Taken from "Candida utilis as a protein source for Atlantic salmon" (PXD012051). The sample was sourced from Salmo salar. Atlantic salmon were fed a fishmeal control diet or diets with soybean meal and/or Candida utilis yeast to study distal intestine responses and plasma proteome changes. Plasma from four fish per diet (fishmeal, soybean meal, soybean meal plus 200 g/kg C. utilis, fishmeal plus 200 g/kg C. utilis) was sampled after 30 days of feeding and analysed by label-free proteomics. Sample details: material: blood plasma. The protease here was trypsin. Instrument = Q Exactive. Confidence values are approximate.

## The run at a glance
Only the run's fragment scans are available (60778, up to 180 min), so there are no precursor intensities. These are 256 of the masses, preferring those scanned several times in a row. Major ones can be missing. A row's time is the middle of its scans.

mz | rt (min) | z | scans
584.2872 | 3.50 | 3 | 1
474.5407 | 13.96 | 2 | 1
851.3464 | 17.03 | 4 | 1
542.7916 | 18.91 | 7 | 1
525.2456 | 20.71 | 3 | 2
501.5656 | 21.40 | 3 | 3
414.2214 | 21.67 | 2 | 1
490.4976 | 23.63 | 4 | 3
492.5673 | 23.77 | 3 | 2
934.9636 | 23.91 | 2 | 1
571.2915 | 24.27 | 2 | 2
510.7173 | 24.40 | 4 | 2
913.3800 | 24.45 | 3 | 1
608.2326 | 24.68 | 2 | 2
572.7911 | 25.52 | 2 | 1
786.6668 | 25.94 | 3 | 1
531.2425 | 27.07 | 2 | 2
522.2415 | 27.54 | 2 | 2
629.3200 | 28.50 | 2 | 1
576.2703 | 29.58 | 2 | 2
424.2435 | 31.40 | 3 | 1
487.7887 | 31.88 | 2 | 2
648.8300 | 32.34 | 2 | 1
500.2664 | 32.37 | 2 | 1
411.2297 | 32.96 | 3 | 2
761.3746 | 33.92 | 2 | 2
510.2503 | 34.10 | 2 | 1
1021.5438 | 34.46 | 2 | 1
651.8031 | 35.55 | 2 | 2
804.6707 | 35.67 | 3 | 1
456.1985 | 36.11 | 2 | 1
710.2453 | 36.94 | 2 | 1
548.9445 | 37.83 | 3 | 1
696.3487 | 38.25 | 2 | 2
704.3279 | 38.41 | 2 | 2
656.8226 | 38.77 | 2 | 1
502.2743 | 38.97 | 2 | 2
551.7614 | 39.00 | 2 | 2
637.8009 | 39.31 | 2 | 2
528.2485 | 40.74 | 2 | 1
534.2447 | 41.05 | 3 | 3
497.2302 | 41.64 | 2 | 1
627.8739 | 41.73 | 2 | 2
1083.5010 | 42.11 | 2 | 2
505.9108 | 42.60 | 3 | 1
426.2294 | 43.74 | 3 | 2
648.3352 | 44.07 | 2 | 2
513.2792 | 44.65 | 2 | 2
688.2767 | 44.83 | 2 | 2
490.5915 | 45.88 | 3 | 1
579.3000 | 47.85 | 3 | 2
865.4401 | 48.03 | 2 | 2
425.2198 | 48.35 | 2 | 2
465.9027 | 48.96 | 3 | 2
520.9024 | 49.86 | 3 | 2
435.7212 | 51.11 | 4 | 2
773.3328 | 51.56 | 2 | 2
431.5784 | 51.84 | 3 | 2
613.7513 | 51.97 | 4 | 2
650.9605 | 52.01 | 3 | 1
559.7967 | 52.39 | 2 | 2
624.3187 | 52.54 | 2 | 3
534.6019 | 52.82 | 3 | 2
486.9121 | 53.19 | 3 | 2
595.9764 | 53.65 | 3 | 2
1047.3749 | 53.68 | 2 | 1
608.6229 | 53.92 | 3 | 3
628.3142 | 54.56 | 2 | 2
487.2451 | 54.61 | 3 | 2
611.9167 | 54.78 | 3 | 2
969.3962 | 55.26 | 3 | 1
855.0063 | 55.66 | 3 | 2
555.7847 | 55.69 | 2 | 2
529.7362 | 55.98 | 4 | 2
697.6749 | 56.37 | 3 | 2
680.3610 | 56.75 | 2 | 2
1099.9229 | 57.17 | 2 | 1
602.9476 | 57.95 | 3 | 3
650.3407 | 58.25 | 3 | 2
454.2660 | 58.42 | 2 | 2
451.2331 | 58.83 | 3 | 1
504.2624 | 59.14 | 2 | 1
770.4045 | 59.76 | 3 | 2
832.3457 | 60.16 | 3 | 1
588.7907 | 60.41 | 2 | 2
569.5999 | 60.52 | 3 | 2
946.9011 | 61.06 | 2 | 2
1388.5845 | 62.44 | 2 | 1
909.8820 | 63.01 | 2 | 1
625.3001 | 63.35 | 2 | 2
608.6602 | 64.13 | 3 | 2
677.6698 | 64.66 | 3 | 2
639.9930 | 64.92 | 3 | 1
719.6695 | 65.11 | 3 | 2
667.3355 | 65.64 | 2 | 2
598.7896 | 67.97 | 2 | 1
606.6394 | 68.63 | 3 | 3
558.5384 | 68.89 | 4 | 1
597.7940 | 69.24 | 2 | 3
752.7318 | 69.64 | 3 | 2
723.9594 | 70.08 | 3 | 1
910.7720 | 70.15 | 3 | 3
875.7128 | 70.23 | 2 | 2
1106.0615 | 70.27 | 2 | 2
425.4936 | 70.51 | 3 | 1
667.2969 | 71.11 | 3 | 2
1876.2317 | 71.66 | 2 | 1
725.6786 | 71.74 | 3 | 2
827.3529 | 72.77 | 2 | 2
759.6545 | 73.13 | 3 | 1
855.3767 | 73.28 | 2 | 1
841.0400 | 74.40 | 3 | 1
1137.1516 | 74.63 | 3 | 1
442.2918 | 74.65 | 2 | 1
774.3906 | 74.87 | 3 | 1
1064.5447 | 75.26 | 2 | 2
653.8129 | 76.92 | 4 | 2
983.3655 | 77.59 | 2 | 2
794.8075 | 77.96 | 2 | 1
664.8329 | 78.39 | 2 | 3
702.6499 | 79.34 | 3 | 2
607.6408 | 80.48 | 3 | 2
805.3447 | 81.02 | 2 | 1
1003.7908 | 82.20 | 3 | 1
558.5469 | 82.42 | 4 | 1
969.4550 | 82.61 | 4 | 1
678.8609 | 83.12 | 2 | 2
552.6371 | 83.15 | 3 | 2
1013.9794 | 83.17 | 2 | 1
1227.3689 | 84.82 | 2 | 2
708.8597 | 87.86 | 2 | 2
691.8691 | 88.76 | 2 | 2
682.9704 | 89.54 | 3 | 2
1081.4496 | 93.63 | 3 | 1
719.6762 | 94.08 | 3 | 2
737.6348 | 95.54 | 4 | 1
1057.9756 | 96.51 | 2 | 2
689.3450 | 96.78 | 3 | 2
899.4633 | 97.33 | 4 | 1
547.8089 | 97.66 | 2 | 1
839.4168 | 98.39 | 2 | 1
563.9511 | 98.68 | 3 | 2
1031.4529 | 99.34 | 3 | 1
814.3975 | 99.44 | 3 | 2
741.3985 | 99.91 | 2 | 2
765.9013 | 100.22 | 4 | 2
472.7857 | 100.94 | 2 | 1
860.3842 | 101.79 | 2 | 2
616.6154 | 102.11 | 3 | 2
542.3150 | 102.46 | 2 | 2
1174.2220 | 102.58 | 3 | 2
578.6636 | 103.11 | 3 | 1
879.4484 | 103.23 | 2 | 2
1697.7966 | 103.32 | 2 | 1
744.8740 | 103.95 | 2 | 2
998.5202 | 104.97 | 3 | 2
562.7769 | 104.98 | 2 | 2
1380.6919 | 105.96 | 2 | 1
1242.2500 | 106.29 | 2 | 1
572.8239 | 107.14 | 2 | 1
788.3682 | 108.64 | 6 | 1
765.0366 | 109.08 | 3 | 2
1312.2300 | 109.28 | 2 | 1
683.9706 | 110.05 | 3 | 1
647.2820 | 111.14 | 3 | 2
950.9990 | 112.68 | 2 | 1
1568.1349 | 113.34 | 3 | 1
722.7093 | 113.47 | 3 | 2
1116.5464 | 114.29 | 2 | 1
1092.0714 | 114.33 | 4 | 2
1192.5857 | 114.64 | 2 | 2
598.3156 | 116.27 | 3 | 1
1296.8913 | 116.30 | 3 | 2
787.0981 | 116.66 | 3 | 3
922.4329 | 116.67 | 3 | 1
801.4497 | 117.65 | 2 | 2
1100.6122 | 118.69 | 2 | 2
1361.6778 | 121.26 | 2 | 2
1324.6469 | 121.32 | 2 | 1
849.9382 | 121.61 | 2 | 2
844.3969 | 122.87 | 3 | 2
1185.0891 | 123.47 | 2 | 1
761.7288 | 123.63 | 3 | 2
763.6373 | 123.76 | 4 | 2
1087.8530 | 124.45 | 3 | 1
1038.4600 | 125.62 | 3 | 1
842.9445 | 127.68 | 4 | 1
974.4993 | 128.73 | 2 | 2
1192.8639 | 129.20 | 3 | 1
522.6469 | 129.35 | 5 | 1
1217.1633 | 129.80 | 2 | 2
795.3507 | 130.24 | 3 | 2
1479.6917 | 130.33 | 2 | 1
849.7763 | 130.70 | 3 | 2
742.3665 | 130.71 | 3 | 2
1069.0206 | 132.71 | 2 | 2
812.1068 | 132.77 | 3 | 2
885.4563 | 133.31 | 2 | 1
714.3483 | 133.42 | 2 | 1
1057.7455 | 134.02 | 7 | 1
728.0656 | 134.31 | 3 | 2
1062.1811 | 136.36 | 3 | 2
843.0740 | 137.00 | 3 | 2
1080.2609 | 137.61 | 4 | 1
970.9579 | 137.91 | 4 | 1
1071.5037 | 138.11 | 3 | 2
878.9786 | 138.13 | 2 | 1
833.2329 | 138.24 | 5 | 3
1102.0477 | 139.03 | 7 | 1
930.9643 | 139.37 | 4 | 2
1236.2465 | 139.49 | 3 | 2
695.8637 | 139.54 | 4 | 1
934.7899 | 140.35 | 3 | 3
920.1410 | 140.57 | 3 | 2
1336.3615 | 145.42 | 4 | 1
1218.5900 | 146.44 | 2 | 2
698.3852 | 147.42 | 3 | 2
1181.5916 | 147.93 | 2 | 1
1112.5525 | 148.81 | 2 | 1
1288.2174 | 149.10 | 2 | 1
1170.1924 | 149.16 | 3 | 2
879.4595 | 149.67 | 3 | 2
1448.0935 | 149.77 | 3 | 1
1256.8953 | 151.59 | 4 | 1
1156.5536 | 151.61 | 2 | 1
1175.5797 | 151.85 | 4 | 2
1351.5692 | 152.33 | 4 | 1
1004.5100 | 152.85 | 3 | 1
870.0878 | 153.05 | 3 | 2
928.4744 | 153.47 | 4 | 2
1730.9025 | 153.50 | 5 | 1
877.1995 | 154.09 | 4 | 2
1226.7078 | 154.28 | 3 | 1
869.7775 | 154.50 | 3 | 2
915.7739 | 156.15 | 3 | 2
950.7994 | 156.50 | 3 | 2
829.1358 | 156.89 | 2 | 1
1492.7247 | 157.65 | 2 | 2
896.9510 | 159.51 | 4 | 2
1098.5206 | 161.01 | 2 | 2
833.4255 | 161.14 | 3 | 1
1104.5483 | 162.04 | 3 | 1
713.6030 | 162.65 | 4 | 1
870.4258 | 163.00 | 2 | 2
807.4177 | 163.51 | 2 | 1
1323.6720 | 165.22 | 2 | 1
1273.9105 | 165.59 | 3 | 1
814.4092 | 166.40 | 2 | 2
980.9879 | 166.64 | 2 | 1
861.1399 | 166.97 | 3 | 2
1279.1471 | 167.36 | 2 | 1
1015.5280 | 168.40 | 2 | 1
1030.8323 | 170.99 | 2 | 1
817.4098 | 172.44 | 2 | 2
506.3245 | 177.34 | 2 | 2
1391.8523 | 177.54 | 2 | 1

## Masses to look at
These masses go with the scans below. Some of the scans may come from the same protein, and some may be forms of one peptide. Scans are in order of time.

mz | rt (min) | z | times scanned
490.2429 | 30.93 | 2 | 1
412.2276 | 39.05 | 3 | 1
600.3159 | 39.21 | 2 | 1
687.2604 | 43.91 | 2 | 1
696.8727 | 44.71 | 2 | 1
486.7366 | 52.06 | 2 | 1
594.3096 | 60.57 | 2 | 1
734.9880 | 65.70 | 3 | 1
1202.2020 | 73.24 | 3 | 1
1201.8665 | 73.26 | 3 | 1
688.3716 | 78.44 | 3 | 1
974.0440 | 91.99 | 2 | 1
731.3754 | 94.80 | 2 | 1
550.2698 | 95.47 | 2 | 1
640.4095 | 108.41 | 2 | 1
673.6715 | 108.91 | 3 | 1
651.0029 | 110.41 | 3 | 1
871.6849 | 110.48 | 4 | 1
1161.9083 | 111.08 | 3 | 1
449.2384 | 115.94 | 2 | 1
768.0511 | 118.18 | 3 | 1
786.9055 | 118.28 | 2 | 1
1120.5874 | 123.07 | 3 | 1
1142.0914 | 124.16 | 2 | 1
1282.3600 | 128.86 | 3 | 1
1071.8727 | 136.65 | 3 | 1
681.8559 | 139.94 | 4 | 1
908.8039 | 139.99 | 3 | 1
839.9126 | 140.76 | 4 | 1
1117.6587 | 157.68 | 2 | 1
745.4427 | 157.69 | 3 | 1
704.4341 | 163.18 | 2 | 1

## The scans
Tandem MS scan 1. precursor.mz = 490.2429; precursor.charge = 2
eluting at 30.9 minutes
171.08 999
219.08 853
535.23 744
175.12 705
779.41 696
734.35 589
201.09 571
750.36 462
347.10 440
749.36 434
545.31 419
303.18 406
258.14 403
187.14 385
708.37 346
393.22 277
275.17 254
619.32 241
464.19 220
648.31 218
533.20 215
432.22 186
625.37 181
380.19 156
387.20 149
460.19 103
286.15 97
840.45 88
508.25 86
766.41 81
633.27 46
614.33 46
Annotated peaks:
  175.12 y1+
  779.41 y6+
  201.09 b2+
  545.31 y4+
  303.18 y2+
  708.37 y5+
  432.22 y3+
  286.15 y2-NH3+
Proposed peptide: AEAYLEQR 0.90
Source protein: a variant or close relative of Complement C3 (LOC106595495, A0A1S3QRL5)

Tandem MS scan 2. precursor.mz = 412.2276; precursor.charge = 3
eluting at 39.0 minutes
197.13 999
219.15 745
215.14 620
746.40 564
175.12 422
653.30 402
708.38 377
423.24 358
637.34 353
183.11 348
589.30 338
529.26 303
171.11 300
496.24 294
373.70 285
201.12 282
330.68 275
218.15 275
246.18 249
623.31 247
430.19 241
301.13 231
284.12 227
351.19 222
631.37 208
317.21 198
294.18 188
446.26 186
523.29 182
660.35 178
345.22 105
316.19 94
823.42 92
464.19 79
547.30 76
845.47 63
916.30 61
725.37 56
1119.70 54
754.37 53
Annotated peaks:
  215.14 a2+
  746.40 y6+
  423.24 y7++
  529.26 VDK(cam)E internal
  373.70 y6++
  201.12 y2-NH3+
  218.15 y2+
  430.19 DK(cam)E internal
  631.37 y5+
  317.21 y3+
  446.26 y4+
  316.19 y5++
  845.47 y7+
Proposed peptide: EIFVDK(cam)EVAK 0.75
Source protein: Complement C3 (LOC106595495, A0A1S3QRL5), if the peptide is right

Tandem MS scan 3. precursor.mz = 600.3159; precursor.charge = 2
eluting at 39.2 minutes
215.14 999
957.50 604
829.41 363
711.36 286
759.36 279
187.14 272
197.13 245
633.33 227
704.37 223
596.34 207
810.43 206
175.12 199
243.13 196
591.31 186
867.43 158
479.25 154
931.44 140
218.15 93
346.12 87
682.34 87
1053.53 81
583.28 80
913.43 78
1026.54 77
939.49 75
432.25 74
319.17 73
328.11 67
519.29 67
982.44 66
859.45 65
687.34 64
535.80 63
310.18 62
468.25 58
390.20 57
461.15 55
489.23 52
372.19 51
Annotated peaks:
  215.14 a2+
  957.50 y8+
  711.36 y6+
  596.34 y5+
  810.43 y7+
  243.13 b2+
  591.31 precursor-H2O++
  479.25 y8++
  218.15 y2+
  1053.53 b9+
  939.49 y8-H2O+
  535.80 y9++
  468.25 y4+
  390.20 b3+
  372.19 b3-H2O+
Proposed peptide: EIFVDKEVAK, carrying a sodium ion in place of a proton (+21.982 Da) at an undetermined site 0.90
Source protein: Complement C3 (LOC106595495, A0A1S3QRL5)

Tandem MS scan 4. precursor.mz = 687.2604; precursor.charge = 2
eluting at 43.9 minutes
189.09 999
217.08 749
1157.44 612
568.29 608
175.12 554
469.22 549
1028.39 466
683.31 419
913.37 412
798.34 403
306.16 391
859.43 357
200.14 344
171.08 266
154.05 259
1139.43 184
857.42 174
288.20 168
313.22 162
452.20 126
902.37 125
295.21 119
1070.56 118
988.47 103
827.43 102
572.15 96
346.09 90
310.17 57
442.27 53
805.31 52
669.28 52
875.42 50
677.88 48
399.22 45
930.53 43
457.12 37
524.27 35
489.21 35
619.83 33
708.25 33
Annotated peaks:
  189.09 a2+
  217.08 b2+
  1157.44 y9+
  568.29 y4+
  175.12 y1+
  469.22 y3+
  1028.39 y8+
  683.31 y5+
  913.37 y7+
  798.34 y6+
  306.16 y2+
  1139.43 y9-H2O+
  452.20 y3-NH3+
  346.09 DDD internal
Proposed peptide: SEEDDDDVYMR 0.99
Source protein: a variant or close relative of Complement C3 (LOC106595495, A0A1S3QRL5)

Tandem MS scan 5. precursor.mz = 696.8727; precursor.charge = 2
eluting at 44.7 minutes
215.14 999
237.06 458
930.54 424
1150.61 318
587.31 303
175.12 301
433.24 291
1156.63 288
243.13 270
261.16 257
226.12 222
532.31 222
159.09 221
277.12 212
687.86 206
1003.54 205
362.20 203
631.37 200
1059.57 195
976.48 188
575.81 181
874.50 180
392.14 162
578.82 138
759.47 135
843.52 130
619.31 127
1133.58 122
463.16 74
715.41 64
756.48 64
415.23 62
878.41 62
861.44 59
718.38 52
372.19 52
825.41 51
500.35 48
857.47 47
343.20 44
Annotated peaks:
  215.14 a2+
  1150.61 y10+
  433.24 y4+
  243.13 b2+
  261.16 y2+
  532.31 y5+
  277.12 FE internal
  687.86 precursor-H2O++
  1003.54 y9+
  362.20 y3+
  631.37 y6+
  575.81 y10++
  874.50 y8+
  392.14 FED internal
  759.47 y7+
  1133.58 y10-NH3+
  415.23 y4-H2O+
  861.44 b7+
  372.19 b3-H2O+
  857.47 y8-NH3+
  343.20 DKV internal
Proposed peptide: EIFEDKVVATNK 0.99
Source protein: a variant or close relative of Complement C3 (LOC106595495, A0A1S3QRL5)

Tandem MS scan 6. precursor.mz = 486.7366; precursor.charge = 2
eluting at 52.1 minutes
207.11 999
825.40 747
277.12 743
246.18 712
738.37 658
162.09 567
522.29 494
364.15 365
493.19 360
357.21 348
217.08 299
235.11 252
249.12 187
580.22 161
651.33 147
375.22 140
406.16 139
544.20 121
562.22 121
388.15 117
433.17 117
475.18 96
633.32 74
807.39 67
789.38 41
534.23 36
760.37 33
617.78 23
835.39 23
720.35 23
Annotated peaks:
  207.11 a2+
  825.40 y7+
  277.12 EF internal
  246.18 y2+
  738.37 y6+
  522.29 y4+
  364.15 SEF internal
  493.19 SEFE internal
  357.21 y3-H2O+
  217.08 SE internal
  235.11 b2+
  249.12 EF-CO internal
  651.33 y5+
  375.22 y3+
  406.16 EFE internal
  388.15 EFE-H2O internal
  433.17 b4-H2O+
  633.32 y5-H2O+
  807.39 y7-H2O+
  720.35 y6-H2O+
Proposed peptide: FSSEFEVK 0.99
Source protein: a variant or close relative of Complement C3 (LOC106595495, A0A1S3QRL5)

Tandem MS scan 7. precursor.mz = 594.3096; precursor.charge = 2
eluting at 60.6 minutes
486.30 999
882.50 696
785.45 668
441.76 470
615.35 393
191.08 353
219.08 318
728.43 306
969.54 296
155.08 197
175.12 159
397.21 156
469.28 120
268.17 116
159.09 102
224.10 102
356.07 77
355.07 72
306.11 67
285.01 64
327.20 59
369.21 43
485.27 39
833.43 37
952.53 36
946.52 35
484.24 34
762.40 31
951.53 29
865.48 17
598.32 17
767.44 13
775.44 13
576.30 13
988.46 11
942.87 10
Annotated peaks:
  486.30 y4+
  882.50 y8+
  785.45 y7+
  441.76 y8++
  615.35 y5+
  191.08 a2+
  219.08 b2+
  728.43 y6+
  969.54 y9+
  155.08 PG internal
  175.12 y1+
  397.21 PGLE internal
  469.28 y4-NH3+
  268.17 PGL internal
  306.11 b3+
  485.27 y9++
  951.53 y9-H2O+
  865.48 y8-NH3+
  598.32 y5-NH3+
  767.44 y7-H2O+
Proposed peptide: SMSPGLEPLTR 0.99
Source protein: Complement C3 (LOC106595495, A0A1S3QRL5)

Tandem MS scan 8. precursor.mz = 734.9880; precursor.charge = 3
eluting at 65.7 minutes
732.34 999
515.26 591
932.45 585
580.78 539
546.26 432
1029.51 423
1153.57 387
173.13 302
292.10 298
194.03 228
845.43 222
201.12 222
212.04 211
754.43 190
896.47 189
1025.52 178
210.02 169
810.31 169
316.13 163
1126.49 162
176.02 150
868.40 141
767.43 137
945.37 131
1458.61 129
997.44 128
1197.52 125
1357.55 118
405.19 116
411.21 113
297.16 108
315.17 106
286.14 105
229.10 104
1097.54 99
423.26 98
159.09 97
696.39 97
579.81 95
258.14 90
Annotated peaks:
  173.13 a2+
  201.12 b2+
  1126.49 y9+
  868.40 y7+
  945.37 y16++
  1458.61 y12+
  997.44 y8+
  1197.52 y10+
  1357.55 y11+
Proposed peptide: LSLGDVC(cam)TC(cam)AEESC(cam)SMQKK 0.90
Source protein: a variant or close relative of Complement C3 (LOC106595495, A0A1S3QRL5)

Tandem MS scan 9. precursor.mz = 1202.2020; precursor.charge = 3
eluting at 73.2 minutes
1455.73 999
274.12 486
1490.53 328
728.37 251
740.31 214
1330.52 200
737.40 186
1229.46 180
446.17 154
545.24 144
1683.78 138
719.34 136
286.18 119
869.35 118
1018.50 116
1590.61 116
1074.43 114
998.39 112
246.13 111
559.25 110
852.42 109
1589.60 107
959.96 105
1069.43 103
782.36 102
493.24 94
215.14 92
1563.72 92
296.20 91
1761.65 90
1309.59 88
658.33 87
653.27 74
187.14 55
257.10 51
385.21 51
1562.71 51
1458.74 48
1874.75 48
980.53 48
Annotated peaks:
  1490.53 y12+
  740.31 y6+
  1330.52 y11+
  1229.46 y10+
  545.24 b4+
  869.35 y7+
  1590.61 y13+ isotope
  998.39 y8+
  1589.60 y13+
  1069.43 y9+
  493.24 y4+
  1761.65 y15+
  653.27 y5+
  385.21 LGDV internal
  1874.75 y16+
Proposed peptide: FYHPQREGGTLSRLSLGDVC(cam)TC(cam)AEESC(cam)SMQK as its M+1 isotope 0.50; or FYHPQ(deam)REGGTLSRLSLGDVC(cam)TC(cam)AEESC(cam)SMQK 0.35
Source protein: a variant or close relative of Complement C3 (LOC106595495, A0A1S3QRL5)

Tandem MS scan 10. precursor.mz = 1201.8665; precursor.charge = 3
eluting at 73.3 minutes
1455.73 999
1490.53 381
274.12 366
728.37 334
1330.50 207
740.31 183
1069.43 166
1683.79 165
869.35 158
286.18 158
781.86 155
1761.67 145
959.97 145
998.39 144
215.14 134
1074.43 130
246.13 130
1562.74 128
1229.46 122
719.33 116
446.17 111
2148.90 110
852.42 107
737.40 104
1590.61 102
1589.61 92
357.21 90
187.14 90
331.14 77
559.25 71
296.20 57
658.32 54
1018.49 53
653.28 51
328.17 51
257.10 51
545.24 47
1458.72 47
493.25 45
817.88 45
Annotated peaks:
  1490.53 y12+
  1330.50 y11+
  740.31 y6+
  1069.43 y9+
  869.35 y7+
  1761.67 y15+
  998.39 y8+
  1229.46 y10+
  1590.61 y13+ isotope
  1589.61 y13+
  653.28 y5+
  545.24 b4+
  493.25 y4+
Proposed peptide: FYHPQREGGTLSRLSLGDVC(cam)TC(cam)AEESC(cam)SMQK 0.90
Source protein: a variant or close relative of Complement C3 (LOC106595495, A0A1S3QRL5)

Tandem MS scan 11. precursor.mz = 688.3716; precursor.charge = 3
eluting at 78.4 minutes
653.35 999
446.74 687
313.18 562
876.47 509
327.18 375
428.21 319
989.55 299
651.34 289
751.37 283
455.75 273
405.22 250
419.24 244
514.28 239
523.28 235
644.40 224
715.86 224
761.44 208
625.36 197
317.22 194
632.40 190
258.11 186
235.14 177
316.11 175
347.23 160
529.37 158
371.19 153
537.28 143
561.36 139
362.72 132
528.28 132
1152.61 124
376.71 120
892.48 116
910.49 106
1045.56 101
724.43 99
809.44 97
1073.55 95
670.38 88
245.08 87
Annotated peaks: none made
Proposed peptide: not identified

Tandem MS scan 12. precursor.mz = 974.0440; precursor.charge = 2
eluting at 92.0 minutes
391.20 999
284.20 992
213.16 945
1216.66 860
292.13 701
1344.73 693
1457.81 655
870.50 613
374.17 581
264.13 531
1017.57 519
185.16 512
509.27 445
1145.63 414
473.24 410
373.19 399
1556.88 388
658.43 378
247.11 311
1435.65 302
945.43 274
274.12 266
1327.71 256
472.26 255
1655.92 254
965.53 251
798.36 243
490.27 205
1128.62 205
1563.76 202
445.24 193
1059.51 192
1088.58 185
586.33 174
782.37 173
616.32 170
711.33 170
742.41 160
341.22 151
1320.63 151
Annotated peaks:
  391.20 b3+
  213.16 VL internal
  1216.66 y10+
  292.13 b2+
  1344.73 y11+
  1457.81 y12+
  870.50 y7+
  374.17 b3-NH3+
  264.13 a2+
  1017.57 y8+
  185.16 VL-CO internal
  1145.63 y9+
  473.24 b4-NH3+
  373.19 b3-H2O+
  1556.88 y13+
  658.43 y5+
  274.12 b2-H2O+
  1327.71 y11-NH3+
  472.26 b4-H2O+
  965.53 precursor-NH3++
  586.33 b5-NH3+
  341.22 VLQ internal
Proposed peptide: QYVVLQAQFPDRLLEK 0.90
Source protein: Complement C3 (LOC106595495, A0A1S3QRL5)

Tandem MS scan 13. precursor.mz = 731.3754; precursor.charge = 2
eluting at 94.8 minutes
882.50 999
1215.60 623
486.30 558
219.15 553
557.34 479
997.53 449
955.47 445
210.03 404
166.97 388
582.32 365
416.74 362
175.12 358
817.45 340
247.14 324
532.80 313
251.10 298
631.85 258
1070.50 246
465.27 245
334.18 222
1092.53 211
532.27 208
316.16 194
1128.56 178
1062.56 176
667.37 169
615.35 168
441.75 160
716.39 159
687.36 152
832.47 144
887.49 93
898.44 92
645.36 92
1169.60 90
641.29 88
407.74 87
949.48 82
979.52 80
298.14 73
Against scan 7, this peptide measures about 274.13 Da heavier. The peaks in common include that scan's y1+, y4+, y5+, y8+ and y8++.
Annotated peaks:
  882.50 y8+
  1215.60 y11+
  486.30 y4+
  219.15 a2+
  997.53 y9+
  175.12 y1+
  247.14 b2+
  334.18 b3+
  316.16 b3-H2O+
  615.35 y5+
  441.75 y8++
  979.52 y9-H2O+
Proposed peptide: VFSMS(fo)PGLEPLTR 0.90
Source protein: Complement C3 (LOC106595495, A0A1S3QRL5)

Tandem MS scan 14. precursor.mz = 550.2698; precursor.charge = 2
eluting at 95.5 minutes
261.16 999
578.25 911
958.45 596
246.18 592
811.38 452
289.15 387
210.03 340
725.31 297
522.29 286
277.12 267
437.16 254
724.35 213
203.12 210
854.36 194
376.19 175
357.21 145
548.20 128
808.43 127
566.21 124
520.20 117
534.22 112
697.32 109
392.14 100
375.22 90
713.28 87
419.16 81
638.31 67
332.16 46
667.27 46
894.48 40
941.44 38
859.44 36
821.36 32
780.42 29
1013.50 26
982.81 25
Annotated peaks: none made
Proposed peptide: none found

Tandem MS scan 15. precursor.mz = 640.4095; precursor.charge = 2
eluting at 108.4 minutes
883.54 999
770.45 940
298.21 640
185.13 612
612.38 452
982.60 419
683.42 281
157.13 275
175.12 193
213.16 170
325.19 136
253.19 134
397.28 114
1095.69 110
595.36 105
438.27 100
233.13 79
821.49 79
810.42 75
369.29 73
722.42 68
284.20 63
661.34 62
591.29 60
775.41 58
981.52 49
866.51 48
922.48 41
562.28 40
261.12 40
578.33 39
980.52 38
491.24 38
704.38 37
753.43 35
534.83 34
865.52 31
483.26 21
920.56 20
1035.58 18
Annotated peaks:
  883.54 y8+
  770.45 y7+
  298.21 b3+
  185.13 b2+
  612.38 y5+
  982.60 y9+
  683.42 y6+
  157.13 a2+
  175.12 y1+
  213.16 LV internal
  325.19 PNL internal
  397.28 b4+
  1095.69 y10+
  595.36 y5-NH3+
  438.27 PNLL internal
  369.29 a4+
  866.51 y8-NH3+
  753.43 y7-NH3+
  865.52 y8-H2O+
Proposed peptide: ALLVLSAPNLLR 0.99
Source protein: Complement C3 (LOC106595495, A0A1S3QRL5)

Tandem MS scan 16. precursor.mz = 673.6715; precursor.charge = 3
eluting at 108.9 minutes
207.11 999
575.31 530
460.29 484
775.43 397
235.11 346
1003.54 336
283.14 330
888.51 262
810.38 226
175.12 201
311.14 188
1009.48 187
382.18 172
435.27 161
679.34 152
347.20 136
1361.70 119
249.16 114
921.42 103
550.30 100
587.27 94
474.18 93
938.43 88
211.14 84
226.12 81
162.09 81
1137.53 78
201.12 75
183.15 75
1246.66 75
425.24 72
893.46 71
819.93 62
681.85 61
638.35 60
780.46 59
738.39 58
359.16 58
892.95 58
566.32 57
Annotated peaks:
  207.11 a2+
  575.31 y5+
  460.29 y4+
  775.43 y7+
  235.11 b2+
  1003.54 y9+
  283.14 FY-CO internal
  888.51 y8+
  175.12 y1+
  311.14 FY internal
  382.18 b3+
  347.20 y3+
  1361.70 y12+
  474.18 DDKD internal
  201.12 TV internal
  1246.66 y11+
  893.46 y15++ isotope
  359.16 DDK internal
  892.95 y15++
  566.32 y10++
Proposed peptide: SFFYIDDKDLTVDITAR 0.99
Source protein: a variant or close relative of Complement C3 (LOC106595495, A0A1S3QRL5)

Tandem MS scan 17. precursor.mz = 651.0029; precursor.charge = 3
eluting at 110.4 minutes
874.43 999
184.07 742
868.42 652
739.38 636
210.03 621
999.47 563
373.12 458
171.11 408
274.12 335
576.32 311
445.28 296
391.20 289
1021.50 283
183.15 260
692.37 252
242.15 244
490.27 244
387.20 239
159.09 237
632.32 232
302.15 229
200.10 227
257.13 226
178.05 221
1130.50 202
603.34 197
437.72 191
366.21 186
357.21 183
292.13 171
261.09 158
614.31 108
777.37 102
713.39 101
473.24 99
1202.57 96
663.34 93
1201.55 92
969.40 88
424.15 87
Annotated peaks:
  874.43 y7+
  373.12 PDC(cam) internal
  274.12 b2-H2O+
  391.20 b3+
  1021.50 y8+
  490.27 b4+
  387.20 C(cam)LL internal
  603.34 b5+
  437.72 y7++
  292.13 b2+
  777.37 y6+
  473.24 b4-NH3+
Proposed peptide: QYVVLQAQFPDC(cam)LLEK 0.90
Source protein: a variant or close relative of Complement C3 (LOC106595495, A0A1S3QRL5)

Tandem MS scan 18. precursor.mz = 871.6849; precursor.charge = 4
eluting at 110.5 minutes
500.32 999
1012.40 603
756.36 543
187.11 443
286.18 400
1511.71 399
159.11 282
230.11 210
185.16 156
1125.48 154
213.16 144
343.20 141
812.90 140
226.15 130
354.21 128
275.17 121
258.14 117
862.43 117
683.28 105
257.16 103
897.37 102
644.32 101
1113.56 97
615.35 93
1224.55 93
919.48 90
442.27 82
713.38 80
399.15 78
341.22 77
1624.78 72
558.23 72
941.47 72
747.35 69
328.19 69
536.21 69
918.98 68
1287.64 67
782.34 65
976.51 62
Annotated peaks:
  500.32 y4+
  756.36 y13++
  187.11 b2+
  286.18 b3+
  1511.71 y13+
  159.11 a2+
  230.11 TQ internal
  185.16 VL-CO internal
  213.16 VL internal
  343.20 TQL internal
  812.90 y14++
  226.15 PK internal
  354.21 PKQ internal
  275.17 y2+
  258.14 y2-NH3+
  862.43 y15++
  683.28 PEGDHF internal
  257.16 y2-H2O+
  1113.56 y9+
  615.35 y5+
  919.48 y16++ isotope
  442.27 TQLV internal
  713.38 b7+
  399.15 PEGD internal
  341.22 QLV internal
  941.47 b9+
  747.35 y13-H2O++
  328.19 VLD internal
  536.21 PEGDH internal
  918.98 y16++
  1287.64 b12+
  976.51 y8+
Proposed peptide: SVVLDQANNFQAMTQLVIPEGDHFVDDPKQK 0.90
Source protein: Complement C3 (LOC106595495, A0A1S3QRL5)

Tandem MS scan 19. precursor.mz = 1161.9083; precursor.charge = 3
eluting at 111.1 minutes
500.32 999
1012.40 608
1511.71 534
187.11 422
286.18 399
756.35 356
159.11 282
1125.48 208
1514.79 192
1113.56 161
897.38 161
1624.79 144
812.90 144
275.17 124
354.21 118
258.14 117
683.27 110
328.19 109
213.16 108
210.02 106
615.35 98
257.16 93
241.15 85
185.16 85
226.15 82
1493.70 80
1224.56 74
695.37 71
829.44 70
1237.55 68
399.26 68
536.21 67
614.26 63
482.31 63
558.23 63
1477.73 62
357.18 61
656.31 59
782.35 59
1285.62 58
The same neutral mass as scan 18, at another charge. Recurring here: that scan's b3+, y2+, y4+, y5+, y9+, y13+, y13++ and y14++.
Annotated peaks:
  500.32 y4+
  1511.71 y13+
  187.11 b2+
  286.18 b3+
  756.35 y13++
  159.11 a2+
  1113.56 y9+
  1624.79 y14+
  812.90 y14++
  275.17 y2+
  354.21 PKQ internal
  258.14 y2-NH3+
  683.27 PEGDHF internal
  328.19 VLD internal
  213.16 VL internal
  615.35 y5+
  257.16 y2-H2O+
  185.16 VL-CO internal
  226.15 PK internal
  1493.70 y13-H2O+
  695.37 b7-H2O+
  829.44 y7+
  399.26 b4+
  536.21 PEGDH internal
  482.31 y4-H2O+
  357.18 y6-NH3++
  1285.62 y11+
Proposed peptide: SVVLDQANNFQAMTQLVIPEGDHFVDDPKQK 0.90
Source protein: Complement C3 (LOC106595495, A0A1S3QRL5)

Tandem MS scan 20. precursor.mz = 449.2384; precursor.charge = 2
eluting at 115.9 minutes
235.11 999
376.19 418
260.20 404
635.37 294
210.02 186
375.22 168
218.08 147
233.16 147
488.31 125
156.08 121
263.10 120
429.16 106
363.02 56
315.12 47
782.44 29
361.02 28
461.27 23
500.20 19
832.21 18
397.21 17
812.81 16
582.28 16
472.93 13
Annotated peaks:
  235.11 a2+
  376.19 FID internal
  260.20 y2+
  635.37 y5+
  375.22 y3+
  488.31 y4+
  263.10 b2+
  782.44 y6+
Proposed peptide: DFFIDLK 0.99
Source protein: a variant or close relative of Complement C3 (LOC106595495, A0A1S3QRL5)

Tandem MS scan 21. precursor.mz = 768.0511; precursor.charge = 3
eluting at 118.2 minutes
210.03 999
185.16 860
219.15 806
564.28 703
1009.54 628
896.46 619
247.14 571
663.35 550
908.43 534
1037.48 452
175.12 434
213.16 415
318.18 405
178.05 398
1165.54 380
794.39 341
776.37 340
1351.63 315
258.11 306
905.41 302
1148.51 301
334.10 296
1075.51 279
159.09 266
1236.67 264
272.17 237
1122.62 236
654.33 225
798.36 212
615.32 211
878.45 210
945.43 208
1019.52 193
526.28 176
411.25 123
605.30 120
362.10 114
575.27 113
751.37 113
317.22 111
Annotated peaks:
  219.15 a2+
  564.28 y5+
  247.14 b2+
  663.35 y6+
  908.43 y8+
  1037.48 y9+
  318.18 b3+
  1165.54 y10+
  794.39 y7+
  1351.63 y12+
  258.11 QE internal
  1148.51 y10-NH3+
  1019.52 b10-H2O+
  317.22 y3+
Proposed peptide: VFAMSSTLISVQENMVC(cam)SAVK as its M+1 isotope 0.99
Source protein: a variant or close relative of Complement C3 (LOC106595495, A0A1S3QRL5)

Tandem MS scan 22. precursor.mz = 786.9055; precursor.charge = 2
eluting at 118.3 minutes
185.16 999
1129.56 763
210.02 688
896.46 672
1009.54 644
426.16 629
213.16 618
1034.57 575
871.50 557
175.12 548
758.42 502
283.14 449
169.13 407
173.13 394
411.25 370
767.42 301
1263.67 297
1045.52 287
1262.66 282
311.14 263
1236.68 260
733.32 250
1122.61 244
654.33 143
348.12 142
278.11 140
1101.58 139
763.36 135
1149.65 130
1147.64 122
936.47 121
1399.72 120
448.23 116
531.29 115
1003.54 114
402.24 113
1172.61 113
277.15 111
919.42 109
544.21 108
Annotated peaks:
  426.16 b3+
  1034.57 y9+
  871.50 y8+
  175.12 y1+
  758.42 y7+
  283.14 a2+
  1263.67 y11+ isotope
  1262.66 y11+
  311.14 b2+
  1147.64 y10+
  531.29 y5+
  402.24 y4+
Proposed peptide: YFDLYINLEVAGR 0.99
Source protein: a variant or close relative of Complement C3 (LOC106595495, A0A1S3QRL5)

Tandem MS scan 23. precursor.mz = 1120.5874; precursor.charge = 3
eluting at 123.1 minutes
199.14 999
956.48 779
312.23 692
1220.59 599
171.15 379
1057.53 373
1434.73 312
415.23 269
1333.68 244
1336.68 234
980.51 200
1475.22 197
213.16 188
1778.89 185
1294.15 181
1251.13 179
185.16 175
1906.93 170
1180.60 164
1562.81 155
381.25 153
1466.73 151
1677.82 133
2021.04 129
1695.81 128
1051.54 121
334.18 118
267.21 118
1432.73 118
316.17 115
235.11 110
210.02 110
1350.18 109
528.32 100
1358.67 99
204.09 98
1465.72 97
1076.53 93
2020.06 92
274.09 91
Annotated peaks:
  199.14 b2+
  956.48 y8+
  312.23 b3+
  1220.59 y10+
  171.15 a2+
  1057.53 y9+
  1434.73 y12+
  1333.68 y11+
  1475.22 y25++
  213.16 VL internal
  1778.89 y15+
  1294.15 y22++
  185.16 VL-CO internal
  1906.93 y16+
  1562.81 y13+
  1466.73 y25-NH3++
  1677.82 y14+
  334.18 VSF internal
  316.17 VSF-H2O internal
  235.11 SF internal
  2020.06 y17+
Proposed peptide: VVLVSFQSGYIFIQTDKTIYTPASTVYYR 0.99
Source protein: Complement C3 (LOC106595495, A0A1S3QRL5)

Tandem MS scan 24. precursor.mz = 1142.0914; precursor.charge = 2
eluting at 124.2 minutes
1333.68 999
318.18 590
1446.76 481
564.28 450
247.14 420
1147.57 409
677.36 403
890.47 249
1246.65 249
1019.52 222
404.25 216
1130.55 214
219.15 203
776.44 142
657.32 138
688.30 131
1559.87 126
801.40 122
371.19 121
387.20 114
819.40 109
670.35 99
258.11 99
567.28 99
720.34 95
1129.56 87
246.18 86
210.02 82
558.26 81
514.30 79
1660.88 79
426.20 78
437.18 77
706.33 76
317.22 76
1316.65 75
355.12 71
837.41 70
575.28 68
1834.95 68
Annotated peaks:
  1333.68 y12+
  318.18 b3+
  1446.76 y13+
  564.28 y5+
  247.14 b2+
  1147.57 y10+
  677.36 y6+
  890.47 y8+
  1246.65 y11+
  1019.52 y9+
  404.25 y4+
  1130.55 y10-NH3+
  219.15 a2+
  776.44 y7+
  819.40 b8-H2O+
  258.11 QE internal
  1129.56 y10-H2O+
  246.18 y2+
  1660.88 y15+
  437.18 FAMS internal
  706.33 b7-H2O+
  317.22 y3+
  1316.65 y12-NH3+
  837.41 b8+
  1834.95 y17+
Proposed peptide: VFAMSSTLISVQENVLC(cam)SAVK 0.99
Source protein: a variant or close relative of Complement C3 (LOC106595495, A0A1S3QRL5)

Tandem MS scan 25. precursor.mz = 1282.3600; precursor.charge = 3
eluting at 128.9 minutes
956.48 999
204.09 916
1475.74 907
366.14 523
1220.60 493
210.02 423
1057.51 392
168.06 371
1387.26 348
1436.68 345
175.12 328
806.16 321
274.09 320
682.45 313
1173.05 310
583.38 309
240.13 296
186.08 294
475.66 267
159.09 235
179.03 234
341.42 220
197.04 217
Annotated peaks:
  956.48 y8+
  1220.60 y10+
  1057.51 y9+
  175.12 y1+
  682.45 b6+
  583.38 b5+
Proposed peptide: LLEKVVLVSFQSGYIFIQTDKTIYTPASTVYYR as its M+2 isotope 0.55
Source protein: Complement C3 (LOC106595495, A0A1S3QRL5), if the peptide is right

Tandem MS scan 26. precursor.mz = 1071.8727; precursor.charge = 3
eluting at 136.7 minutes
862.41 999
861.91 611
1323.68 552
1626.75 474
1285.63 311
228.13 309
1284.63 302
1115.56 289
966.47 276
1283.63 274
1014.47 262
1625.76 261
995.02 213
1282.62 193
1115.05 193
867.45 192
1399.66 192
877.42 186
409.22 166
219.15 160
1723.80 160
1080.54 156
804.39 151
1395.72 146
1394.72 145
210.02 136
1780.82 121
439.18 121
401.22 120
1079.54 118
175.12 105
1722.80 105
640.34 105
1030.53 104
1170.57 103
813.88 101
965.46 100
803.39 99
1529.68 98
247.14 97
Annotated peaks:
  1323.68 y12+
  228.13 GGI internal
  1284.63 y24-H2O++
  1115.56 y21++ isotope
  1014.47 y9+
  1115.05 y21++
  877.42 y8+
  1395.72 y13+ isotope
  1394.72 y13+
  401.22 b3+
  175.12 y1+
  1170.57 y22-NH3++
Proposed peptide: WLTLNTQQPGGIFSEFAPVIHAEMTGNVR 0.90
Source protein: a variant or close relative of Complement C3 (LOC106595495, A0A1S3QRL5)

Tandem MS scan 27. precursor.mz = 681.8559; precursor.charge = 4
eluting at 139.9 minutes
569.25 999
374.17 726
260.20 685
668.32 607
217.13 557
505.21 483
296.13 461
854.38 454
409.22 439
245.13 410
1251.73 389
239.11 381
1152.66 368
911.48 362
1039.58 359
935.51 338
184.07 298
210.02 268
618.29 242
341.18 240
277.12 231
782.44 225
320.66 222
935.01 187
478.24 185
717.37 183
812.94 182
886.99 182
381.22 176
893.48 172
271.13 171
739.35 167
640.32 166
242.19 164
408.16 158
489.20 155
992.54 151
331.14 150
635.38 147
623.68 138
Against scan 20, this peptide measures about 1826.93 Da heavier. The peaks in common include that scan's y2+, y5+ and y6+.
Annotated peaks:
  569.25 b5+
  374.17 PFE internal
  260.20 y2+
  668.32 b6+
  296.13 b3+
  854.38 b8+
  409.22 b4+
  239.11 b2+
  782.44 y6+
  381.22 a4+
  739.35 b7+
  640.32 a6+
  242.19 y2-H2O+
  489.20 DPFE internal
  331.14 GIC(cam) internal
  635.38 y5+
Proposed peptide: THGIC(cam)VADPFEM(ox)IVLKDFFIDLK 0.90
Source protein: a variant or close relative of Complement C3 (LOC106595495, A0A1S3QRL5)

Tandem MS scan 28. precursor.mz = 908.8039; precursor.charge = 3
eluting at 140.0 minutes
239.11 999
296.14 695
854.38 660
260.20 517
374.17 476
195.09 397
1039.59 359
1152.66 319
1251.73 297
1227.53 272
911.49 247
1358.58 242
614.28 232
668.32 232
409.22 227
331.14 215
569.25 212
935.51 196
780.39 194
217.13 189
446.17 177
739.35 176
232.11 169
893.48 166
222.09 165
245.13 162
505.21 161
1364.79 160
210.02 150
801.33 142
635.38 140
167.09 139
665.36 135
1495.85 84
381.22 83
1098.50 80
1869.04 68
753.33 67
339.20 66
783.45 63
The same neutral mass as scan 27, at another charge and at about the same time. The peaks in common include scan 27's b3+, b4+, b5+, b6+, b7+, b8+, y2+ and y5+.
Annotated peaks:
  239.11 b2+
  296.14 b3+
  854.38 b8+
  260.20 y2+
  374.17 PFE internal
  195.09 HG internal
  1227.53 b11+
  614.28 b11++
  668.32 b6+
  409.22 b4+
  331.14 GIC(cam) internal
  569.25 b5+
  217.13 PF-CO internal
  446.17 C(cam)VAD internal
  739.35 b7+
  245.13 PF internal
  635.38 y5+
  167.09 HG-CO internal
  381.22 a4+
  1098.50 b10+
Proposed peptide: THGIC(cam)VADPFEM(ox)IVLKDFFIDLK 0.90
Source protein: a variant or close relative of Complement C3 (LOC106595495, A0A1S3QRL5)

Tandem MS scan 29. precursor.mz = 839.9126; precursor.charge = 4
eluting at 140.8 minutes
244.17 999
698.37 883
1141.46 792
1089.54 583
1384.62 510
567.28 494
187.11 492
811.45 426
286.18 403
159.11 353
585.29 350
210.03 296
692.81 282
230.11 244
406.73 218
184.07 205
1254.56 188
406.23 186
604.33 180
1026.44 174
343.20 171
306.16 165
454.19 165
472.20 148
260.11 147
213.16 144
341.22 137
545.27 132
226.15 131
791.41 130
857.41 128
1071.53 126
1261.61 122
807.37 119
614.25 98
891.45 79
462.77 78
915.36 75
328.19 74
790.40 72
Annotated peaks:
  244.17 y2+
  1384.62 y11+
  187.11 b2+
  286.18 b3+
  159.11 a2+
  692.81 y11++
  343.20 TQL internal
  341.22 QLV internal
  226.15 y2-H2O+
  857.41 y7+
  328.19 VLD internal
Proposed peptide: SVVLDQANNFQAMTQLVIPEWDHFVDDPK 0.60
Source protein: a variant or close relative of Complement C3 (LOC106595495, A0A1S3QRL5), if the peptide is right

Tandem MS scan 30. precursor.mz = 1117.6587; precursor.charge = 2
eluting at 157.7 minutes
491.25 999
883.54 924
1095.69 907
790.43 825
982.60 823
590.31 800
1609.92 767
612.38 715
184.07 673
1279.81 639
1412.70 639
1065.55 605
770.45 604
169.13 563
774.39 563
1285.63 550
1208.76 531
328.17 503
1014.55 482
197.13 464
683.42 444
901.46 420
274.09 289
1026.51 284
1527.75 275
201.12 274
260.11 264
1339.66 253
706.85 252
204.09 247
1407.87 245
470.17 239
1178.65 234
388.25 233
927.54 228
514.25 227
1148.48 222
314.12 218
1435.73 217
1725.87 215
Relative to scan 15, the neutral mass is about 954.50 Da heavier. Shared peaks include scan 15's y5+, y6+, y7+, y8+, y9+ and y10+.
Annotated peaks:
  883.54 y8+
  1095.69 y10+
  982.60 y9+
  1609.92 y16+
  612.38 y5+
  1279.81 y12+
  770.45 y7+
  1208.76 y11+
  683.42 y6+
  201.12 b2+
  1407.87 y14+
  514.25 PTLSD internal
Proposed peptide: LSLPTLSDGAALLVLSAPNLLR 0.99
Source protein: Complement C3 (LOC106595495, A0A1S3QRL5)

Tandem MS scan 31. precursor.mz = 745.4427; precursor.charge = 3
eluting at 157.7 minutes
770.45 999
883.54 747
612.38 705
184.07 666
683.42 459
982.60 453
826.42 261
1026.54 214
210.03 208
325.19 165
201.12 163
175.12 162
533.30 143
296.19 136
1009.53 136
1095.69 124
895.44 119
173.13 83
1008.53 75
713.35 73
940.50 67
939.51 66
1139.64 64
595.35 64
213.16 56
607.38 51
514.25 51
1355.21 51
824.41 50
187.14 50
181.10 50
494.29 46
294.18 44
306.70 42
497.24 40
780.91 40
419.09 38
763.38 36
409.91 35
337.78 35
Same neutral mass as scan 30, at another charge and at about the same time. Shared peaks include that scan's b2+, y5+, y6+, y7+, y8+, y9+ and y10+.
Annotated peaks:
  770.45 y7+
  883.54 y8+
  612.38 y5+
  683.42 y6+
  982.60 y9+
  1026.54 b11+
  325.19 PNL internal
  201.12 b2+
  175.12 y1+
  296.19 b3-H2O+
  1095.69 y10+
  173.13 a2+
  1008.53 b11-H2O+
  1139.64 b12+
  595.35 y5-NH3+
  213.16 LV internal
  607.38 b6-H2O+
  514.25 PTLSD internal
  306.70 y5++
Proposed peptide: LSLPTLSDGAALLVLSAPNLLR 0.90
Source protein: Complement C3 (LOC106595495, A0A1S3QRL5)

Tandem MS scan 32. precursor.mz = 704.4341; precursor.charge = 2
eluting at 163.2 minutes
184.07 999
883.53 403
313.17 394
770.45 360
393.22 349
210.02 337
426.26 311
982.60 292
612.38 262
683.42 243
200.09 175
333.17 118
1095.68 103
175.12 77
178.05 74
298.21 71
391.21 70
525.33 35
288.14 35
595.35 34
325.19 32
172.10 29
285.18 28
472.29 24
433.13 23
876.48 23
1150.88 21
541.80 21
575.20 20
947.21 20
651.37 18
Relative to scan 15, the neutral mass is about 128.05 Da heavier. Recurring here: that scan's y1+, y5+, y6+, y7+, y8+, y9+ and y10+.
Annotated peaks:
  883.53 y8+
  770.45 y7+
  982.60 y9+
  612.38 y5+
  683.42 y6+
  1095.68 y10+
  175.12 y1+
  298.21 ALL internal
  595.35 y5-NH3+
  325.19 PNL internal
Proposed peptide: GAALLVLSAPNLLR 0.99
Source protein: Complement C3 (LOC106595495, A0A1S3QRL5)

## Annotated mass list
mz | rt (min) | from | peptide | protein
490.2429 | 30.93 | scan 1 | AEAYLEQR | a variant or close relative of Complement C3 (A0A1S3QRL5)
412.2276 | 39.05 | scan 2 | EIFVDK(cam)EVAK (uncertain) | Complement C3 (A0A1S3QRL5), if the peptide is right
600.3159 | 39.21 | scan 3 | EIFVDKEVAK with a sodium ion in place of a proton (+21.982 Da) (unlocalised) | Complement C3 (A0A1S3QRL5)
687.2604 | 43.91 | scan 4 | SEEDDDDVYMR | a variant or close relative of Complement C3 (A0A1S3QRL5)
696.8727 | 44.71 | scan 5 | EIFEDKVVATNK | a variant or close relative of Complement C3 (A0A1S3QRL5)
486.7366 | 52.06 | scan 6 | FSSEFEVK | a variant or close relative of Complement C3 (A0A1S3QRL5)
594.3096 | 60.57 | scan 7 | SMSPGLEPLTR | Complement C3 (A0A1S3QRL5)
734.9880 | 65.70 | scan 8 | LSLGDVC(cam)TC(cam)AEESC(cam)SMQKK | a variant or close relative of Complement C3 (A0A1S3QRL5)
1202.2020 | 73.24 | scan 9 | FYHPQREGGTLSRLSLGDVC(cam)TC(cam)AEESC(cam)SMQK as its M+1 isotope (uncertain) | a variant or close relative of Complement C3 (A0A1S3QRL5)
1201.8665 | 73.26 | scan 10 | FYHPQREGGTLSRLSLGDVC(cam)TC(cam)AEESC(cam)SMQK | a variant or close relative of Complement C3 (A0A1S3QRL5)
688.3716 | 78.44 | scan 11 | no label | -
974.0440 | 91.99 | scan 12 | QYVVLQAQFPDRLLEK | Complement C3 (A0A1S3QRL5)
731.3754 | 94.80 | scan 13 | VFSMS(fo)PGLEPLTR | Complement C3 (A0A1S3QRL5)
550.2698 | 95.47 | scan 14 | no label | -
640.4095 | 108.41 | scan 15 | ALLVLSAPNLLR | Complement C3 (A0A1S3QRL5)
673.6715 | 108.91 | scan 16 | SFFYIDDKDLTVDITAR | a variant or close relative of Complement C3 (A0A1S3QRL5)
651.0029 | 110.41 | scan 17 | QYVVLQAQFPDC(cam)LLEK | a variant or close relative of Complement C3 (A0A1S3QRL5)
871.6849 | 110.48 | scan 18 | SVVLDQANNFQAMTQLVIPEGDHFVDDPKQK | Complement C3 (A0A1S3QRL5)
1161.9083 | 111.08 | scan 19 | SVVLDQANNFQAMTQLVIPEGDHFVDDPKQK | Complement C3 (A0A1S3QRL5)
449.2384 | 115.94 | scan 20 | DFFIDLK | a variant or close relative of Complement C3 (A0A1S3QRL5)
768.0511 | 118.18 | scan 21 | VFAMSSTLISVQENMVC(cam)SAVK as its M+1 isotope | a variant or close relative of Complement C3 (A0A1S3QRL5)
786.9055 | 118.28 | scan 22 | YFDLYINLEVAGR | a variant or close relative of Complement C3 (A0A1S3QRL5)
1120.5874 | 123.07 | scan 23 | VVLVSFQSGYIFIQTDKTIYTPASTVYYR | Complement C3 (A0A1S3QRL5)
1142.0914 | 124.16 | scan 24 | VFAMSSTLISVQENVLC(cam)SAVK | a variant or close relative of Complement C3 (A0A1S3QRL5)
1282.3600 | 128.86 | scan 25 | LLEKVVLVSFQSGYIFIQTDKTIYTPASTVYYR as its M+2 isotope (uncertain) | Complement C3 (A0A1S3QRL5), if the peptide is right
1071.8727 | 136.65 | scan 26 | WLTLNTQQPGGIFSEFAPVIHAEMTGNVR | a variant or close relative of Complement C3 (A0A1S3QRL5)
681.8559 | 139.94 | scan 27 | THGIC(cam)VADPFEM(ox)IVLKDFFIDLK | a variant or close relative of Complement C3 (A0A1S3QRL5)
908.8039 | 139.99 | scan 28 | THGIC(cam)VADPFEM(ox)IVLKDFFIDLK | a variant or close relative of Complement C3 (A0A1S3QRL5)
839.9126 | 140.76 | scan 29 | SVVLDQANNFQAMTQLVIPEWDHFVDDPK (uncertain) | a variant or close relative of Complement C3 (A0A1S3QRL5), if the peptide is right
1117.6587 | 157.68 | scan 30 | LSLPTLSDGAALLVLSAPNLLR | Complement C3 (A0A1S3QRL5)
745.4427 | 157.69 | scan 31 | LSLPTLSDGAALLVLSAPNLLR | Complement C3 (A0A1S3QRL5)
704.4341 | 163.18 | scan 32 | GAALLVLSAPNLLR | Complement C3 (A0A1S3QRL5)

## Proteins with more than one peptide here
- Scans 1, 3, 4, 5, 6, 7, 8, 9, 10, 12, 13, 15, 16, 17, 18, 19, 20, 21, 22, 23, 24, 26, 27, 28, 30, 31 and 32: 23 peptides of Complement C3 (LOC106595495, A0A1S3QRL5) or of its close relatives. Scans 2, 25 and 29 may belong here too.